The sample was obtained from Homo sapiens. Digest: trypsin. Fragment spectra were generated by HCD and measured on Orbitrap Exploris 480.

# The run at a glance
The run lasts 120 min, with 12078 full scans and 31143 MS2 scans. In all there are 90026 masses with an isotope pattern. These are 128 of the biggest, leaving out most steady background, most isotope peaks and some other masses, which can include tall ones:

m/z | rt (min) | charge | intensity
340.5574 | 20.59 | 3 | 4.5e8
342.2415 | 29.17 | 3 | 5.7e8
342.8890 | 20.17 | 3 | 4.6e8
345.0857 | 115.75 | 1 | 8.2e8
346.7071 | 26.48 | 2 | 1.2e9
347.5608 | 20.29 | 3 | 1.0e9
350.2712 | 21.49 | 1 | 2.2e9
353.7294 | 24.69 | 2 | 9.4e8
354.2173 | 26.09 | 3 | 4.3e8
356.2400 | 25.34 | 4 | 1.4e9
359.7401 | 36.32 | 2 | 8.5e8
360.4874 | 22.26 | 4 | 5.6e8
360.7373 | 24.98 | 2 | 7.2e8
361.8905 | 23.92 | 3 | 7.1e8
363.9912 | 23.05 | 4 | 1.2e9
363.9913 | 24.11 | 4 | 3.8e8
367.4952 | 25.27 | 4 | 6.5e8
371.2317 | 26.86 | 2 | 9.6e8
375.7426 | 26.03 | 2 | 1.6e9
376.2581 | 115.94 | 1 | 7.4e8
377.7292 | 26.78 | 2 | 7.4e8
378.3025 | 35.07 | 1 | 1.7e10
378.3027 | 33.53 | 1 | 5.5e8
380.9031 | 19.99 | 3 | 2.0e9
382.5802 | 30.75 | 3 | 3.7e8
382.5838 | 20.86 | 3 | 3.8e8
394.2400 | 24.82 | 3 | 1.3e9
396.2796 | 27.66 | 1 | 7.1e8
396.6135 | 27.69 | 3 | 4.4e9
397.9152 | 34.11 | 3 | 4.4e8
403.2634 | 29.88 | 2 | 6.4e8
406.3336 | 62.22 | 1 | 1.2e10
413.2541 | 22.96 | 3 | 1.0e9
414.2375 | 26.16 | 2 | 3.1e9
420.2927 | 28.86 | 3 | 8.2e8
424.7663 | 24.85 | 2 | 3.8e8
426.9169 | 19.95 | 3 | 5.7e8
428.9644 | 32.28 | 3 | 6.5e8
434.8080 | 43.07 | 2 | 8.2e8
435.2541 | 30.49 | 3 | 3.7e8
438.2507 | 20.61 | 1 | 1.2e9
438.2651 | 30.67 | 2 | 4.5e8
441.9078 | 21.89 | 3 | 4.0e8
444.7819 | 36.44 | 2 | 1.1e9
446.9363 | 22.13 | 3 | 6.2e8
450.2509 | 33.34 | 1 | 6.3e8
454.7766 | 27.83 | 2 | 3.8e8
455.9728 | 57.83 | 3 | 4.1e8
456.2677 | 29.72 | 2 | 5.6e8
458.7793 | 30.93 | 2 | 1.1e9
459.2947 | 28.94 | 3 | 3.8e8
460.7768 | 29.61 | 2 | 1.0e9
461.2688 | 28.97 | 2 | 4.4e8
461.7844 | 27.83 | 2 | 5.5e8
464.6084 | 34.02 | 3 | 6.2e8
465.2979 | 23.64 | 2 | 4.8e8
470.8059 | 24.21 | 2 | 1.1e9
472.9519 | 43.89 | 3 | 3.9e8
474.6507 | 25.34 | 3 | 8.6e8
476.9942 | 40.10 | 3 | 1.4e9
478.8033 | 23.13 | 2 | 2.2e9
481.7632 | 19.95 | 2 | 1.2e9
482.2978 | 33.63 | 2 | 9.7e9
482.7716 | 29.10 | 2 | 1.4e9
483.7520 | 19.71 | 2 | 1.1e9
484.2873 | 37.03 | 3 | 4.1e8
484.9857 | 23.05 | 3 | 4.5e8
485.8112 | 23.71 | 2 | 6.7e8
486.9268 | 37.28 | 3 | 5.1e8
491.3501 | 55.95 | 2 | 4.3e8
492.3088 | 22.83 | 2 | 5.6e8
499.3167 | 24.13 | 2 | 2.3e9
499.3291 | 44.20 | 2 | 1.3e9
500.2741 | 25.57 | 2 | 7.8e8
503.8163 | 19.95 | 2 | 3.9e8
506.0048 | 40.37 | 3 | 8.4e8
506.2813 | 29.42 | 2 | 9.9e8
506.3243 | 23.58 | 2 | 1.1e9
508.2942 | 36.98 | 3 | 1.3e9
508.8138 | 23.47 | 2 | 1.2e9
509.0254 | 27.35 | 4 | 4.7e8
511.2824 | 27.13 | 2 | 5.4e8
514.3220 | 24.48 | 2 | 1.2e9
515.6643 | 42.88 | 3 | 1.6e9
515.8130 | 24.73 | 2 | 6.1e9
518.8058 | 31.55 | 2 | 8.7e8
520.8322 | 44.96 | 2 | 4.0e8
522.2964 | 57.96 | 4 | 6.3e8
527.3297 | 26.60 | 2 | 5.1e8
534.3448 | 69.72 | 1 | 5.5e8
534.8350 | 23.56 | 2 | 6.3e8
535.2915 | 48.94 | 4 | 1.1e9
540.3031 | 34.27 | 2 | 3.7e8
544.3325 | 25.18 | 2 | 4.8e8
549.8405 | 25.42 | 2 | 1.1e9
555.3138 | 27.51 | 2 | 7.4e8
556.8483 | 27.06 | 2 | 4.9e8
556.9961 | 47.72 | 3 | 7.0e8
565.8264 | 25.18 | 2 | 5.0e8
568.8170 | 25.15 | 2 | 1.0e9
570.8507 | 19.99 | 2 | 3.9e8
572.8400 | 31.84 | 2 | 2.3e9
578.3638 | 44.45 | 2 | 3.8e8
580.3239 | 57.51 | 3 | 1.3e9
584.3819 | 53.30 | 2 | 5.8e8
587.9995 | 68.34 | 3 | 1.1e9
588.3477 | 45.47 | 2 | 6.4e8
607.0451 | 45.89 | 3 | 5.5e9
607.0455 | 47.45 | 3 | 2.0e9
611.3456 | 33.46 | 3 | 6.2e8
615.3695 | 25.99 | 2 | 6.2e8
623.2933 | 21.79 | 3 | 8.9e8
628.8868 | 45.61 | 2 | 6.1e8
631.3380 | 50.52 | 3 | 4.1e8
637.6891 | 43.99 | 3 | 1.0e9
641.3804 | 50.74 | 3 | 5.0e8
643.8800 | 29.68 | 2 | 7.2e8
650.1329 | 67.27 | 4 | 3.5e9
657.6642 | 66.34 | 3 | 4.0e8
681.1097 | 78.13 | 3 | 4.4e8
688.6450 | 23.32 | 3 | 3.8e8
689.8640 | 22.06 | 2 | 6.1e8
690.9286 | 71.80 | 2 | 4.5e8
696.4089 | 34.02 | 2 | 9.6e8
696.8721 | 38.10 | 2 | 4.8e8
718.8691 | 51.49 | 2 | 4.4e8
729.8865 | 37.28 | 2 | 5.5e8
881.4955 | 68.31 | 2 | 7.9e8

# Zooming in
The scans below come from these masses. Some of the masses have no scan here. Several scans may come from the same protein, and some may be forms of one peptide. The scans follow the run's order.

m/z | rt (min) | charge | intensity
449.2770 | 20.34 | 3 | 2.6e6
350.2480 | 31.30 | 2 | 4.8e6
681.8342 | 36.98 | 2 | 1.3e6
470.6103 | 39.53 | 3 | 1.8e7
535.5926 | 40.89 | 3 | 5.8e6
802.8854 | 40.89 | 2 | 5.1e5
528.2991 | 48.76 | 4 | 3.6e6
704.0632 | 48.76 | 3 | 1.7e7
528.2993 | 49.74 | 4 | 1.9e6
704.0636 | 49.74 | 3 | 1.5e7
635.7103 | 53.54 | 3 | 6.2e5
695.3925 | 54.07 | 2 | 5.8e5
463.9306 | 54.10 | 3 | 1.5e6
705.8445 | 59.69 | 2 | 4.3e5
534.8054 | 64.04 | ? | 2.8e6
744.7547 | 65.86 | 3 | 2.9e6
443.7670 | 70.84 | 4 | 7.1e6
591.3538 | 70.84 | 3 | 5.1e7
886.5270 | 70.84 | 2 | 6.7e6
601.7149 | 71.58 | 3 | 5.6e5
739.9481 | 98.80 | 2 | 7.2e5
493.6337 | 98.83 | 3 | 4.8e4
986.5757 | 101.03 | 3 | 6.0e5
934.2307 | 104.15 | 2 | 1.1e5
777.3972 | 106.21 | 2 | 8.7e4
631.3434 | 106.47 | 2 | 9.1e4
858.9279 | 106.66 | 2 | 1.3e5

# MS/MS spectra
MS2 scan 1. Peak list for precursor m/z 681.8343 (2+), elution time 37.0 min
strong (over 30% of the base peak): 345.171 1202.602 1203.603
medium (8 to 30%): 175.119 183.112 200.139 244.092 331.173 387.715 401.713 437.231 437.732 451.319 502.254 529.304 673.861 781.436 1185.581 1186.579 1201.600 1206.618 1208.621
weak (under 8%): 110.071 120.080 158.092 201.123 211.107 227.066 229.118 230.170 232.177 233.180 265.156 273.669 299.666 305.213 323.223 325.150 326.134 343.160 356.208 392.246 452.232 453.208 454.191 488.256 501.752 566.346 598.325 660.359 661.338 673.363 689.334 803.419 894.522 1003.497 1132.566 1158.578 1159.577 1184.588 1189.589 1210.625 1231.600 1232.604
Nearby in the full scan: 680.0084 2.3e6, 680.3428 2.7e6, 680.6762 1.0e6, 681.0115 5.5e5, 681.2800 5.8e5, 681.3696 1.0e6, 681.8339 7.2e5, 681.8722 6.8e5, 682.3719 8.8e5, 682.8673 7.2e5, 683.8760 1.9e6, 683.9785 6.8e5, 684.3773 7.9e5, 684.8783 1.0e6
Plausible peptides: {"[+304.2071]-SHC[+57.0215]IAEVEN": "65%"}
Protein: Albumin (ALB, P02768), if the peptide is right
Peak labels: b_1 (392.246) | b_2 (529.304) | b_3 (689.334) | b_4++ (401.713) | b_5++ (437.231) | b_6++ (501.752) | y_2-H2O (244.092) | y_3-H2O (343.160) | a_3 (661.338) | imm. H (110.071) | intact tag (305.213)

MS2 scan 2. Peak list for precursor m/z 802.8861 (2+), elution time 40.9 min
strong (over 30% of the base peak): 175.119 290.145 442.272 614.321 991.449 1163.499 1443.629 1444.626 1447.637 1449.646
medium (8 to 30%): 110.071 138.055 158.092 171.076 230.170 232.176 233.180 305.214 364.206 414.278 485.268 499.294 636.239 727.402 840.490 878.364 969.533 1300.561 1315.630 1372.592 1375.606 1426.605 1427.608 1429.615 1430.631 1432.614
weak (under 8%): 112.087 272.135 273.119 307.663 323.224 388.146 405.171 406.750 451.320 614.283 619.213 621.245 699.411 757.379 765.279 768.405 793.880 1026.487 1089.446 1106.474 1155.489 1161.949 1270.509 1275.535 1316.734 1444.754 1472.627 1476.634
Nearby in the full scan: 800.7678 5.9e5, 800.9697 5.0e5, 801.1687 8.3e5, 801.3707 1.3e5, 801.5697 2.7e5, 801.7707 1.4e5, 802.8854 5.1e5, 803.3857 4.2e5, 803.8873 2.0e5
Plausible peptides: {"[+304.2071]-HGDLLEC[+57.0215]ADDR": "99%"}
Protein: Albumin (ALB, P02768)
Peak labels: y_1 (175.119) | y_2 (290.145) | y_3 (405.171) | y_5 (636.239) | y_6 (765.279) | y_7 (878.364) | y_8 (991.449) | y_9 (1106.474) | y_10 (1163.499) | b_1 (442.272) | b_2 (499.294) | b_3 (614.321) | b_4 (727.402) | b_5 (840.490) | b_6 (969.533) | b_6++ (485.268) | b_9 (1315.630) | y_1-NH3 (158.092) | y_2-H2O (272.135) | y_2-NH3 (273.119) | y_3-NH3 (388.146) | y_5-NH3 (619.213) | y_9-NH3 (1089.446) | a_1 (414.278) | a_4 (699.411) | precursor-H2O++ (793.880) | imm. H (110.071) | imm. R-NH3 (112.087) | intact tag (305.214)

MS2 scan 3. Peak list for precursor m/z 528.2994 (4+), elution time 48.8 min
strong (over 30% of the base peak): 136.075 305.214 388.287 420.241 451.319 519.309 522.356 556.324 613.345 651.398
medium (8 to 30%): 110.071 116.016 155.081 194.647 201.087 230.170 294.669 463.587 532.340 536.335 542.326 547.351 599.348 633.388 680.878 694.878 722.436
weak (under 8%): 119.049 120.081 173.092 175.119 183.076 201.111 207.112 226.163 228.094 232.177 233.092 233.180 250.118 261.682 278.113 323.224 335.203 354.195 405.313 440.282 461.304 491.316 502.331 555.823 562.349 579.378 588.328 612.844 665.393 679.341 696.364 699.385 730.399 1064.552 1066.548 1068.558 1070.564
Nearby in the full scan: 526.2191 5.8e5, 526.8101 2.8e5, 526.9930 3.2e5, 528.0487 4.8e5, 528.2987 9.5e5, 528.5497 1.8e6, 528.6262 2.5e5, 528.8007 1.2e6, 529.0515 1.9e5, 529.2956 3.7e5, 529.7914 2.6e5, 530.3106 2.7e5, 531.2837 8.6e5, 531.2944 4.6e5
Plausible peptides: {"[+304.2071]-DVC[+57.0215]K[+304.2071]NYAEAK[+304.2071]": "99%"}
Protein: Albumin (ALB, P02768)
Peak labels: y_1 (451.319) | y_1++ (226.163) | y_2 (522.356) | y_2++ (261.682) | y_3 (651.398) | y_4 (722.436) | b_1 (420.241) | b_2 (519.309) | b_3 (679.341) | b_4++ (556.324) | b_5++ (613.345) | b_6++ (694.878) | b_7++ (730.399) | y_3-H2O (633.388) | a_2 (491.316) | internal-AE-CO (173.092) | internal-AE-H2O (183.076) | internal-AE (201.087) | internal-NY-CO (250.118) | internal-NY (278.113) | internal-K[+304.2071]N (547.351) | imm. Y (136.075) | intact tag (305.214)

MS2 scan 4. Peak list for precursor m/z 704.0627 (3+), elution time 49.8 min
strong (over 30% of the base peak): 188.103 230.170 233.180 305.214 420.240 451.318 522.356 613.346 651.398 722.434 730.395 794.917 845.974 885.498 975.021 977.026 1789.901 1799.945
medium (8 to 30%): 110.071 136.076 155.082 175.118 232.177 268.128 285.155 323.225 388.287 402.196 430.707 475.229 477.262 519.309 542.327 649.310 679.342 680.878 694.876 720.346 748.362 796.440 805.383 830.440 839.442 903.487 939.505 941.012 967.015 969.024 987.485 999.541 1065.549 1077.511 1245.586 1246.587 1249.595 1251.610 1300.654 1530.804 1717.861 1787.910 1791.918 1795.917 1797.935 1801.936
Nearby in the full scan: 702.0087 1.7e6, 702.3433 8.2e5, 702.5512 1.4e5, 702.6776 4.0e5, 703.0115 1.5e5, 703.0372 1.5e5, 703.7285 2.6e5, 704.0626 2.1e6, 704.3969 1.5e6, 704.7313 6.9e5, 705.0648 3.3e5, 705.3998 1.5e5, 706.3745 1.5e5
The same neutral mass as scan 3, at another charge. Shared peaks include that scan's b_3, b_5++, b_6++, b_7++, y_1, y_2, y_3 and y_4.
Plausible peptides: {"[+304.2071]-DVC[+57.0215]K[+304.2071]NYAEAK[+304.2071]": "99%"}
Protein: Albumin (ALB, P02768)
Peak labels: y_1 (451.318) | y_2 (522.356) | y_3 (651.398) | y_4 (722.434) | y_5 (885.498) | y_6 (999.541) | y_8++ (796.440) | y_9++ (845.974) | b_1 (420.240) | b_2 (519.309) | b_3 (679.342) | b_5++ (613.346) | b_6++ (694.876) | b_7++ (730.395) | b_8++ (794.917) | b_9++ (830.440) | imm. Y (136.076) | intact tag (305.214)

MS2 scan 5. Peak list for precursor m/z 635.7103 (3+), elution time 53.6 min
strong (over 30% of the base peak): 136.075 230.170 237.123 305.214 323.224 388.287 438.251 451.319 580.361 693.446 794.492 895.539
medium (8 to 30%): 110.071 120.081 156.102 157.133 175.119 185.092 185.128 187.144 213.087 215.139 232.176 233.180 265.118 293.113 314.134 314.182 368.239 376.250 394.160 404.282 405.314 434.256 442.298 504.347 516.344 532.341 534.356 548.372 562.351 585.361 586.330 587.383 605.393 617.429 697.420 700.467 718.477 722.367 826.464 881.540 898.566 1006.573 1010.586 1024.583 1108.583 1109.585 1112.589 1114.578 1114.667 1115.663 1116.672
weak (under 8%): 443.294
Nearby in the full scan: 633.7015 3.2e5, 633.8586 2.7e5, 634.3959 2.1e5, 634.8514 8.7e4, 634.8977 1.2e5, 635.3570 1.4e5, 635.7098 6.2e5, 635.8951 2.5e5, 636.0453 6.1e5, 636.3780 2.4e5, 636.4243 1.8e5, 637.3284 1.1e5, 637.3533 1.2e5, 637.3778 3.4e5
Plausible peptides: {"LAK[+304.2071]TYETTLEK[+304.2071]": "99%"}
Protein: Albumin (ALB, P02768)
Peak labels: y_1 (451.319) | y_2 (580.361) | y_3 (693.446) | y_4 (794.492) | y_5 (895.539) | y_6 (1024.583) | b_2 (185.128) | b_3 (617.429) | b_4 (718.477) | b_5 (881.540) | b_6 (1010.586) | y_2-H2O (562.351) | y_6-H2O (1006.573) | b_4-H2O (700.467) | a_2 (157.133) | internal-TYE (394.160) | internal-AK[+304.2071]T-H2O (587.383) | internal-AK[+304.2071]T (605.393) | internal-K[+304.2071]TY (697.420) | internal-K[+304.2071]TYE (826.464) | imm. Y (136.075) | intact tag (305.214)

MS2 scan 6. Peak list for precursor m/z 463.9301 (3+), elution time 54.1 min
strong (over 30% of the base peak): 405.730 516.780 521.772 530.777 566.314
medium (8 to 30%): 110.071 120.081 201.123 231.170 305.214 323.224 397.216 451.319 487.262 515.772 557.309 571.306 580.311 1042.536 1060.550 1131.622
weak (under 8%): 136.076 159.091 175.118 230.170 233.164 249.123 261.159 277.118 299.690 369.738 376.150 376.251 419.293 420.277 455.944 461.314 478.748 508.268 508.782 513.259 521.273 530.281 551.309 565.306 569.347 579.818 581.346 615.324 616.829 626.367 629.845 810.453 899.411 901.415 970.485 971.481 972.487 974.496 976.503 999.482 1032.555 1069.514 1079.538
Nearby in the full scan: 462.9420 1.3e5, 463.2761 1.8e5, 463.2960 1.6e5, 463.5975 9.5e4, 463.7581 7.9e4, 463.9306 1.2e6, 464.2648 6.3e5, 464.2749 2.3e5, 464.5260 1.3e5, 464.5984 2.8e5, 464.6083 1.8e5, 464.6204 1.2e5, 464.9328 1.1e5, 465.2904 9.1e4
Plausible peptides: {"[+304.2071]-RHPDYSVVL": "99%"}
Protein: Albumin (ALB, P02768)
Peak labels: y_2 (231.170) | b_1 (461.314) | b_2++ (299.690) | b_4 (810.453) | b_4++ (405.730) | b_5++ (487.262) | b_6 (1060.550) | b_6++ (530.777) | b_7++ (580.311) | b_8++ (629.845) | b_2-NH3 (581.346) | b_4-NH3++ (397.216) | b_5-NH3++ (478.748) | b_6-H2O (1042.536) | b_6-H2O++ (521.772) | b_7-H2O++ (571.306) | a_6 (1032.555) | internal-PDY (376.150) | imm. H (110.071) | imm. Y (136.076) | intact tag (305.214)

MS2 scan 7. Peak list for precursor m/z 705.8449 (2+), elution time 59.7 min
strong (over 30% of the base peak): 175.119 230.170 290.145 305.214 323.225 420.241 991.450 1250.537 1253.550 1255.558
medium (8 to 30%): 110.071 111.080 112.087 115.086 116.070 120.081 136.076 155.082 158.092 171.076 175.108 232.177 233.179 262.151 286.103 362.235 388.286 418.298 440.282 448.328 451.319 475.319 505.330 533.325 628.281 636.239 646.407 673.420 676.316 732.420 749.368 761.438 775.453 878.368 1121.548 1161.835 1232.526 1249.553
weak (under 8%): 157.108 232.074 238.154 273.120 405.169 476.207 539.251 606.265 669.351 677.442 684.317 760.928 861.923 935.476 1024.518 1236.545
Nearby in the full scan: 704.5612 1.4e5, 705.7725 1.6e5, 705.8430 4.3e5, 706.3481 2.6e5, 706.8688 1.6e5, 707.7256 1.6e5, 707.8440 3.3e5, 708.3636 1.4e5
Against scan 2, the neutral mass is about 194.08 Da lighter. Recurring here: that scan's y_1, y_2, y_3, y_5, y_7 and y_8. Moved by the same mass: scan 2's b_3 to 420.241 (b_1 here), b_4 to 533.325 (b_2 here), b_5 to 646.407 (b_3 here), b_6 to 775.453 (b_4 here), b_9 to 1121.548 (b_7 here).
Plausible peptides: {"[+304.2071]-DLLEC[+57.0215]ADDR": "99%"}
Protein: Albumin (ALB, P02768)
Peak labels: y_1 (175.119) | y_2 (290.145) | y_3 (405.169) | y_4 (476.207) | y_5 (636.239) | y_7 (878.368) | y_8 (991.450) | b_1 (420.241) | b_2 (533.325) | b_3 (646.407) | b_4 (775.453) | b_5 (935.476) | b_7 (1121.548) | y_1-H2O (157.108) | y_1-NH3 (158.092) | y_2-NH3 (273.120) | a_2 (505.330) | imm. R-NH3 (112.087) | intact tag (305.214)

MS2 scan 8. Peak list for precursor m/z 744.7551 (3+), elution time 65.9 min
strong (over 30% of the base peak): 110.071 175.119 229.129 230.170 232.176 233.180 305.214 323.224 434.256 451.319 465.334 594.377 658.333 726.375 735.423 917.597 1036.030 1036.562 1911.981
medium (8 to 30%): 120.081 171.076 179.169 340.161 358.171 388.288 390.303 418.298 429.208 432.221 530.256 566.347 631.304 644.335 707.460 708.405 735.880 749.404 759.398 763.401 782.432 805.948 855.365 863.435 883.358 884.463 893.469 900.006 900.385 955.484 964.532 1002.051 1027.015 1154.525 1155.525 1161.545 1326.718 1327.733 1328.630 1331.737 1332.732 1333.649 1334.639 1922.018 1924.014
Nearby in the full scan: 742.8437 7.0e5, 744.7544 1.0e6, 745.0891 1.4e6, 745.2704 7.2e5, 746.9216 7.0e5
Plausible peptides: {"[+304.2071]-EC[+57.0215]C[+57.0215]EK[+304.2071]PLLE[+14.0157]K[+304.2071]": "90%"}
Protein: Albumin (ALB, P02768)
Peak labels: y_1 (451.319) | y_2 (594.377) | y_3 (707.460) | y_5 (917.597) | y_9++ (900.006) | b_1 (434.256) | b_4 (883.358) | b_5++ (658.333) | b_7++ (763.401) | a_4 (855.365) | intact tag (305.214)

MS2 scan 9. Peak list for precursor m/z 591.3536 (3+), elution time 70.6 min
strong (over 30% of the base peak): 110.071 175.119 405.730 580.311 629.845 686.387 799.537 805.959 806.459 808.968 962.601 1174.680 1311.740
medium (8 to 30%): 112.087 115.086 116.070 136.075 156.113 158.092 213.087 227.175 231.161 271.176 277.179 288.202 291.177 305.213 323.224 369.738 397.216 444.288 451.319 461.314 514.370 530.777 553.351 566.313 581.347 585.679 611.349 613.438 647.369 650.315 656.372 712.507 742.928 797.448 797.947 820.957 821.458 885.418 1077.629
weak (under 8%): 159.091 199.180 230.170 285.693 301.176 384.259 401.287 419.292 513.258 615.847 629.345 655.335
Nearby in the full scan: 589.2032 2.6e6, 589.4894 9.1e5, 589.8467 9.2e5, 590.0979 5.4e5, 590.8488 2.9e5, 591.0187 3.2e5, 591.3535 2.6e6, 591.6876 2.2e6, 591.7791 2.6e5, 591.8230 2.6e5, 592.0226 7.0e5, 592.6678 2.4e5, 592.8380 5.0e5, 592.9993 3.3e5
Relative to scan 6, this peptide measures about 382.27 Da heavier. Recurring here: scan 6's b_1, b_4++, b_6++, b_7++ and b_8++. Moved by the same mass: scan 6's y_2 to 613.438 (y_5 here).
Plausible peptides: {"[+304.2071]-RHPDYSVVLLLR": "99%"}
Protein: Albumin (ALB, P02768)
Peak labels: y_1 (175.119) | y_2 (288.202) | y_3 (401.287) | y_4 (514.370) | y_5 (613.438) | y_6 (712.507) | y_7 (799.537) | y_8 (962.601) | y_9 (1077.629) | y_10 (1174.680) | y_11 (1311.740) | y_11++ (656.372) | b_1 (461.314) | b_1++ (231.161) | b_4++ (405.730) | b_6++ (530.777) | b_7++ (580.311) | b_8++ (629.845) | b_9++ (686.387) | b_10++ (742.928) | y_1-NH3 (158.092) | y_2-NH3 (271.176) | y_3-NH3 (384.259) | y_11-H2O++ (647.369) | b_2-NH3 (581.347) | b_2-NH3++ (291.177) | b_4-NH3++ (397.216) | precursor-NH3+++ (585.679) | internal-LL-CO (199.180) | internal-PD (213.087) | internal-LL (227.175) | imm. H (110.071) | imm. R-NH3 (112.087) | imm. Y (136.075) | intact tag (305.213)

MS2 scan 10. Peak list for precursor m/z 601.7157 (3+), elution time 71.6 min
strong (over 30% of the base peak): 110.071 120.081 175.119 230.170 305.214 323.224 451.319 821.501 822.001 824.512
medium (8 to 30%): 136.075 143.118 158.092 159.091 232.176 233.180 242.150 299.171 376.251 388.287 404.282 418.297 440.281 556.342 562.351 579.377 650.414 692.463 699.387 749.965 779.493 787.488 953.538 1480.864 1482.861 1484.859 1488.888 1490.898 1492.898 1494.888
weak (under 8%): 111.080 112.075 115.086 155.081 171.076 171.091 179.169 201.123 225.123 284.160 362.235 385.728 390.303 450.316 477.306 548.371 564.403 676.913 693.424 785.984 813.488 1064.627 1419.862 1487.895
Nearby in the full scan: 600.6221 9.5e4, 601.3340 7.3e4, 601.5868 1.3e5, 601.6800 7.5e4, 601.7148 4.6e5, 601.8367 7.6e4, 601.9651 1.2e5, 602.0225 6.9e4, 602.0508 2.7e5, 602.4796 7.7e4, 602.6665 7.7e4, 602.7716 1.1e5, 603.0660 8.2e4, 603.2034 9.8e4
Plausible peptides: {"[+304.2071]-LK[+304.2071]CASLQK[+304.2071]": "99%"}
Protein: Albumin (ALB, P02768)
Peak labels: y_1 (451.319) | y_2 (579.377) | y_3 (692.463) | y_4 (779.493) | y_6 (953.538) | y_7++ (693.424) | b_1 (418.297) | b_3++ (477.306) | b_5++ (556.342) | b_7++ (676.913) | y_2-NH3 (562.351) | a_1 (390.303) | intact tag (305.214)

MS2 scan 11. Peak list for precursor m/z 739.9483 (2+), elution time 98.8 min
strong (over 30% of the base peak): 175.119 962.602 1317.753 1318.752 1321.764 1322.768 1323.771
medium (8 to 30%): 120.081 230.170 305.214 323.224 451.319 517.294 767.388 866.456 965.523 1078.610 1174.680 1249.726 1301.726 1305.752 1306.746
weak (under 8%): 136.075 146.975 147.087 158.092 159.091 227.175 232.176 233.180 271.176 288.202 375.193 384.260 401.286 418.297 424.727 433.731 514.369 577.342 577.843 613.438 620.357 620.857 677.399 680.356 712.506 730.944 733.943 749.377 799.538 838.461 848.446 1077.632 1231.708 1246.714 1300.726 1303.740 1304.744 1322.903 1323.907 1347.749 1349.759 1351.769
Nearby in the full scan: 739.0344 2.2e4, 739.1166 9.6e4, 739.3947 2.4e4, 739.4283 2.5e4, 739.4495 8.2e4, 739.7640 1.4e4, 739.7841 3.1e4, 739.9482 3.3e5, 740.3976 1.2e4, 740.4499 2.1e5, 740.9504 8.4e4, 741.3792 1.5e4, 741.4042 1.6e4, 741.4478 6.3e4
Against scan 9, this peptide measures about 293.16 Da lighter. Recurring here: scan 9's y_2, y_3, y_4, y_5, y_6, y_7, y_8 and y_9.
Plausible peptides: {"[+304.2071]-PDYSVVLLLR": "99%"}
Protein: Albumin (ALB, P02768)
Peak labels: y_1 (175.119) | y_2 (288.202) | y_3 (401.286) | y_4 (514.369) | y_5 (613.438) | y_6 (712.506) | y_7 (799.538) | y_8 (962.602) | y_9 (1077.632) | b_2 (517.294) | b_3 (680.356) | b_4 (767.388) | b_5 (866.456) | b_6 (965.523) | b_7 (1078.610) | y_1-NH3 (158.092) | y_2-NH3 (271.176) | y_3-NH3 (384.260) | b_4-H2O (749.377) | b_5-H2O (848.446) | a_5 (838.461) | precursor-H2O++ (730.944) | imm. Y (136.075) | intact tag (305.214)

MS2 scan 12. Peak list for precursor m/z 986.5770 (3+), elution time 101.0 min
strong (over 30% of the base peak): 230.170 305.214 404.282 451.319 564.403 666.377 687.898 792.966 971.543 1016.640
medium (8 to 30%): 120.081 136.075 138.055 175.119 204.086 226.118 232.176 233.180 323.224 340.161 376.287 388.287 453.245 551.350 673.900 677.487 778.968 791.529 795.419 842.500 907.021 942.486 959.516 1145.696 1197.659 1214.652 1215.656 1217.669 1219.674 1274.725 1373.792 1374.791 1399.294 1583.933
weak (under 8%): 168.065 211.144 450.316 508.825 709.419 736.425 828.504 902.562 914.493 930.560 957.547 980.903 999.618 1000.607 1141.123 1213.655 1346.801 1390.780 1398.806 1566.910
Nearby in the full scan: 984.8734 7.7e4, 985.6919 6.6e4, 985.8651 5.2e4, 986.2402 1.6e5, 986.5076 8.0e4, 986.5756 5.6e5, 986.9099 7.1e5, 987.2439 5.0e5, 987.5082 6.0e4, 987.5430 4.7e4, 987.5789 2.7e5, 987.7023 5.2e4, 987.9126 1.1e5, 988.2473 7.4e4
Plausible peptides: {"[+304.2071]-VFDEFK[+304.2071]PLVEEPQNLIK[+304.2071]": "99%"}
Protein: Albumin (ALB, P02768)
Peak labels: y_1 (451.319) | y_2 (564.403) | y_3 (677.487) | y_4 (791.529) | y_6 (1016.640) | y_6++ (508.825) | y_8 (1274.725) | y_9 (1373.792) | y_11 (1583.933) | b_1 (404.282) | b_2 (551.350) | b_3 (666.377) | b_4 (795.419) | b_5 (942.486) | b_6 (1374.791) | b_6++ (687.898) | b_7++ (736.425) | b_8++ (792.966) | b_9++ (842.500) | b_10++ (907.021) | b_11++ (971.543) | b_14++ (1141.123) | b_15++ (1197.659) | y_5-NH3 (902.562) | y_6-NH3 (999.618) | b_8-H2O (1566.910) | a_1 (376.287) | a_5 (914.493) | a_6 (1346.801) | precursor-NH3+++ (980.903) | internal-PL (211.144) | internal-PQ (226.118) | internal-PQN (340.161) | internal-PQNL (453.245) | internal-EFK[+304.2071] (709.419) | imm. F (120.081) | intact tag (305.214)

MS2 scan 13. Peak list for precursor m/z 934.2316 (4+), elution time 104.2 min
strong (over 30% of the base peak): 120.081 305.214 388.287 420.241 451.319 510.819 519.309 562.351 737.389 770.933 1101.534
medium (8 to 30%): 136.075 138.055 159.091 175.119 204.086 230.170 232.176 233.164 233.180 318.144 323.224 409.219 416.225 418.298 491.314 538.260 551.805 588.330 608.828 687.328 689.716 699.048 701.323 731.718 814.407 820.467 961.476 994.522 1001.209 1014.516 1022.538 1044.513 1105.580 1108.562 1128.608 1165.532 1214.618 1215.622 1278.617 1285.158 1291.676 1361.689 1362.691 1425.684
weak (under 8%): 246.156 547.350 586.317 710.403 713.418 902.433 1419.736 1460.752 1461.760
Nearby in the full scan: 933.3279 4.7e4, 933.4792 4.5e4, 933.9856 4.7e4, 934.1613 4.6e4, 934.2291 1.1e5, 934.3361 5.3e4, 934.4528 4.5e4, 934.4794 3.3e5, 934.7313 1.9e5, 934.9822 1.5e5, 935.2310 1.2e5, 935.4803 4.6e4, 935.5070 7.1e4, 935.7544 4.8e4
Plausible peptides: {"[+304.2071]-DVC[+57.0215]K[+304.2071]N[+0.9840]YAEAK[+304.2071]DVFLGM[+15.9949]FLYEYAR picked at isotope +2": "80%", "[+304.2071]-DVC[+57.0215]K[+304.2071]NYAEAK[+304.2071]DVFLGM[+15.9949]FLYEYAR picked at isotope +3": "10%"}
Protein: Albumin (ALB, P02768)
Peak labels, taking the likeliest candidate: y_1 (175.119) | y_2 (246.156) | y_3 (409.219) | y_4 (538.260) | y_5 (701.323) | y_6 (814.407) | y_7 (961.476) | y_9 (1165.532) | y_10 (1278.617) | y_11 (1425.684) | b_1 (420.241) | b_2 (519.309) | y_8-CH4SO (1044.513) | y_9-CH4SO (1101.534) | y_10-CH4SO (1214.618) | y_11-CH4SO (1361.689) | y_12-CH4SO (1460.752) | a_2 (491.314) | imm. F (120.081) | imm. Y (136.075) | intact tag (305.214) | y_10-CH4SO isotope (1215.622) | y_11-CH4SO isotope (1362.691) | y_12-CH4SO isotope (1461.760)

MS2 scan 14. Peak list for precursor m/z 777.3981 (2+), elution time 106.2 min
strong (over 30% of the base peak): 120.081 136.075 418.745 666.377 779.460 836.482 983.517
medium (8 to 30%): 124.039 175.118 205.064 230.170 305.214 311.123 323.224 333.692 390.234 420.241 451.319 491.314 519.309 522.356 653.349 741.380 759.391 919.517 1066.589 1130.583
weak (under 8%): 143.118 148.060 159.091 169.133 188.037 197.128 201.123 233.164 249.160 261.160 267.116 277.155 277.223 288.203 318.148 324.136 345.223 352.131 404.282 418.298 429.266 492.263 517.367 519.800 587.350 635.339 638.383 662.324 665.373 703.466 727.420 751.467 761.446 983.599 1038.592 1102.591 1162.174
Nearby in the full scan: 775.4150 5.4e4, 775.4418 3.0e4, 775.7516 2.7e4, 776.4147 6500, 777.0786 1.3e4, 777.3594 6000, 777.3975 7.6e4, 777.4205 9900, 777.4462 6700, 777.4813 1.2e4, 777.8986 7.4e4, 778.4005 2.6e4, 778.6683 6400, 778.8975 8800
Plausible peptides: {"[+304.2071]-DVFLGM[+15.9949]FLYE": "99%"}
Protein: Albumin (ALB, P02768)
Peak labels: y_1 (148.060) | y_2 (311.123) | b_1 (420.241) | b_2 (519.309) | b_3 (666.377) | b_4 (779.460) | b_5 (836.482) | b_6 (983.517) | b_7 (1130.583) | b_4-H2O (761.446) | b_6-CH4SO (919.517) | b_7-CH4SO (1066.589) | a_2 (491.314) | a_3 (638.383) | a_4 (751.467) | a_7 (1102.591) | internal-GM[+15.9949] (205.064) | internal-FL-CO (233.164) | internal-LY-CO (249.160) | internal-FL (261.160) | internal-LY (277.155) | internal-LGM[+15.9949] (318.148) | internal-GM[+15.9949]F (352.131) | imm. F (120.081) | imm. Y (136.075) | intact tag (305.214)

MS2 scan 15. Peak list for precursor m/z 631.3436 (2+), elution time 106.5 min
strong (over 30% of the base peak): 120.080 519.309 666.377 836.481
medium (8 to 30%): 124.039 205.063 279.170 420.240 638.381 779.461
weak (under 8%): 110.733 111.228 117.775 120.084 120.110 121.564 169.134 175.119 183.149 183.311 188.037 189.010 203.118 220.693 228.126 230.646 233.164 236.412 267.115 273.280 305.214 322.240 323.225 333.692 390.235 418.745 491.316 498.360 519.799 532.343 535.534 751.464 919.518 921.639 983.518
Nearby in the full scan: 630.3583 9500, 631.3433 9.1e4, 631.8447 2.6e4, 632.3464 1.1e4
Against scan 14, this peptide measures about 292.11 Da lighter. Shared peaks include that scan's b_1, b_2, b_3, b_4, b_5 and b_6.
Plausible peptides: {"[+304.2071]-DVFLGM[+15.9949]FL": "99%"}
Protein: Albumin (ALB, P02768)
Peak labels: y_2 (279.170) | b_1 (420.240) | b_2 (519.309) | b_3 (666.377) | b_4 (779.461) | b_5 (836.481) | b_6 (983.518) | b_6-CH4SO (919.518) | a_2 (491.316) | a_3 (638.381) | a_4 (751.464) | internal-GM[+15.9949] (205.063) | imm. F (120.080) | intact tag (305.214)

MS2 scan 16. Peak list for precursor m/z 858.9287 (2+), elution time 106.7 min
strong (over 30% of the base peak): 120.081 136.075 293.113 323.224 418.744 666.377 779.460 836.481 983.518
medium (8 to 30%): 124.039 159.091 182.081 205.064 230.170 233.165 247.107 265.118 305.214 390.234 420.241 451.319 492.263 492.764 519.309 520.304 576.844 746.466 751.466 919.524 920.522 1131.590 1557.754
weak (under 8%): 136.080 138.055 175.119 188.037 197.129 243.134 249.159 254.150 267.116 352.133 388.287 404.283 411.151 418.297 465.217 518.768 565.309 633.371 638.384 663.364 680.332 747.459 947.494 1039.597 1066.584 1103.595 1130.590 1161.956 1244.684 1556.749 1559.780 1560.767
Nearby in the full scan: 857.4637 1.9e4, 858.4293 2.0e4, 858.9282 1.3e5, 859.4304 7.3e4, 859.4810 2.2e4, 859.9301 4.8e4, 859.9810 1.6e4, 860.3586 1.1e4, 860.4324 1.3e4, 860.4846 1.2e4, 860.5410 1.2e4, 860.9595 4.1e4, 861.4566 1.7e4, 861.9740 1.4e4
Against scan 14, the neutral mass is about 163.06 Da heavier. Recurring here: scan 14's b_1, b_2, b_3, b_4, b_5, b_6 and b_7.
Plausible peptides: {"[+304.2071]-DVFLGM[+15.9949]FLYEY": "99%"}
Protein: Albumin (ALB, P02768)
Peak labels: y_1 (182.081) | b_1 (420.241) | b_2 (519.309) | b_3 (666.377) | b_4 (779.460) | b_5 (836.481) | b_6 (983.518) | b_7 (1130.590) | y_2-H2O (293.113) | b_6-CH4SO (919.524) | b_7-CH4SO (1066.584) | a_3 (638.384) | a_4 (751.466) | internal-GM[+15.9949] (205.064) | internal-GM[+15.9949]F (352.133) | internal-FLGM[+15.9949] (465.217) | imm. F (120.081) | imm. Y (136.075) | intact tag (305.214)

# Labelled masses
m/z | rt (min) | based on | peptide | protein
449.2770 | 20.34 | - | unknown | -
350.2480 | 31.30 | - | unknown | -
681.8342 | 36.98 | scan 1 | [+304.2071]-SHC[+57.0215]IAEVEN (uncertain) | ALB, if the peptide is right
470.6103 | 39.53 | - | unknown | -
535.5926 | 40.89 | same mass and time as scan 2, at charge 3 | [+304.2071]-HGDLLEC[+57.0215]ADDR | ALB
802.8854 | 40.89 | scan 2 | [+304.2071]-HGDLLEC[+57.0215]ADDR | ALB
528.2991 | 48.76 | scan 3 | [+304.2071]-DVC[+57.0215]K[+304.2071]NYAEAK[+304.2071] | ALB
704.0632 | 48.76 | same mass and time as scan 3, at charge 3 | [+304.2071]-DVC[+57.0215]K[+304.2071]NYAEAK[+304.2071] | ALB
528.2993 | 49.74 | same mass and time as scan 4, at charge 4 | [+304.2071]-DVC[+57.0215]K[+304.2071]NYAEAK[+304.2071] | ALB
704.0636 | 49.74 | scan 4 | [+304.2071]-DVC[+57.0215]K[+304.2071]NYAEAK[+304.2071] | ALB
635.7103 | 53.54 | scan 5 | LAK[+304.2071]TYETTLEK[+304.2071] | ALB
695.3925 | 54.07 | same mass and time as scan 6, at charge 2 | [+304.2071]-RHPDYSVVL | ALB
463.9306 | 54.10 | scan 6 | [+304.2071]-RHPDYSVVL | ALB
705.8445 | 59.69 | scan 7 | [+304.2071]-DLLEC[+57.0215]ADDR | ALB
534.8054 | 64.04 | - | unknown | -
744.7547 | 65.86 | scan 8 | [+304.2071]-EC[+57.0215]C[+57.0215]EK[+304.2071]PLLE[+14.0157]K[+304.2071] | ALB
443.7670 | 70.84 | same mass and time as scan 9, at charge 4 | [+304.2071]-RHPDYSVVLLLR | ALB
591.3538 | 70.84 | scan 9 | [+304.2071]-RHPDYSVVLLLR | ALB
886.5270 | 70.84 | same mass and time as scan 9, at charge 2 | [+304.2071]-RHPDYSVVLLLR | ALB
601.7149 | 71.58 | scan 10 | [+304.2071]-LK[+304.2071]CASLQK[+304.2071] | ALB
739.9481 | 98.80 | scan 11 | [+304.2071]-PDYSVVLLLR | ALB
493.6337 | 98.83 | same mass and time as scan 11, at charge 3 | [+304.2071]-PDYSVVLLLR | ALB
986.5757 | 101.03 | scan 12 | [+304.2071]-VFDEFK[+304.2071]PLVEEPQNLIK[+304.2071] | ALB
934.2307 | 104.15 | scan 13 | [+304.2071]-DVC[+57.0215]K[+304.2071]N[+0.9840]YAEAK[+304.2071]DVFLGM[+15.9949]FLYEYAR picked at isotope +2 (uncertain) | ALB
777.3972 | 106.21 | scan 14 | [+304.2071]-DVFLGM[+15.9949]FLYE | ALB
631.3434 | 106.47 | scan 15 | [+304.2071]-DVFLGM[+15.9949]FL | ALB
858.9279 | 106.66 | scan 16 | [+304.2071]-DVFLGM[+15.9949]FLYEY | ALB

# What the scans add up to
- Scans 2, 3, 4, 5, 6, 7, 8, 9, 10, 11, 12, 13, 14, 15 and 16: 14 peptides of Albumin (ALB, P02768). These scans cover residues 222-229, 271-281, 301-310, 338-383 and 397-413 of its 609 residues. Scan 1 may belong here too.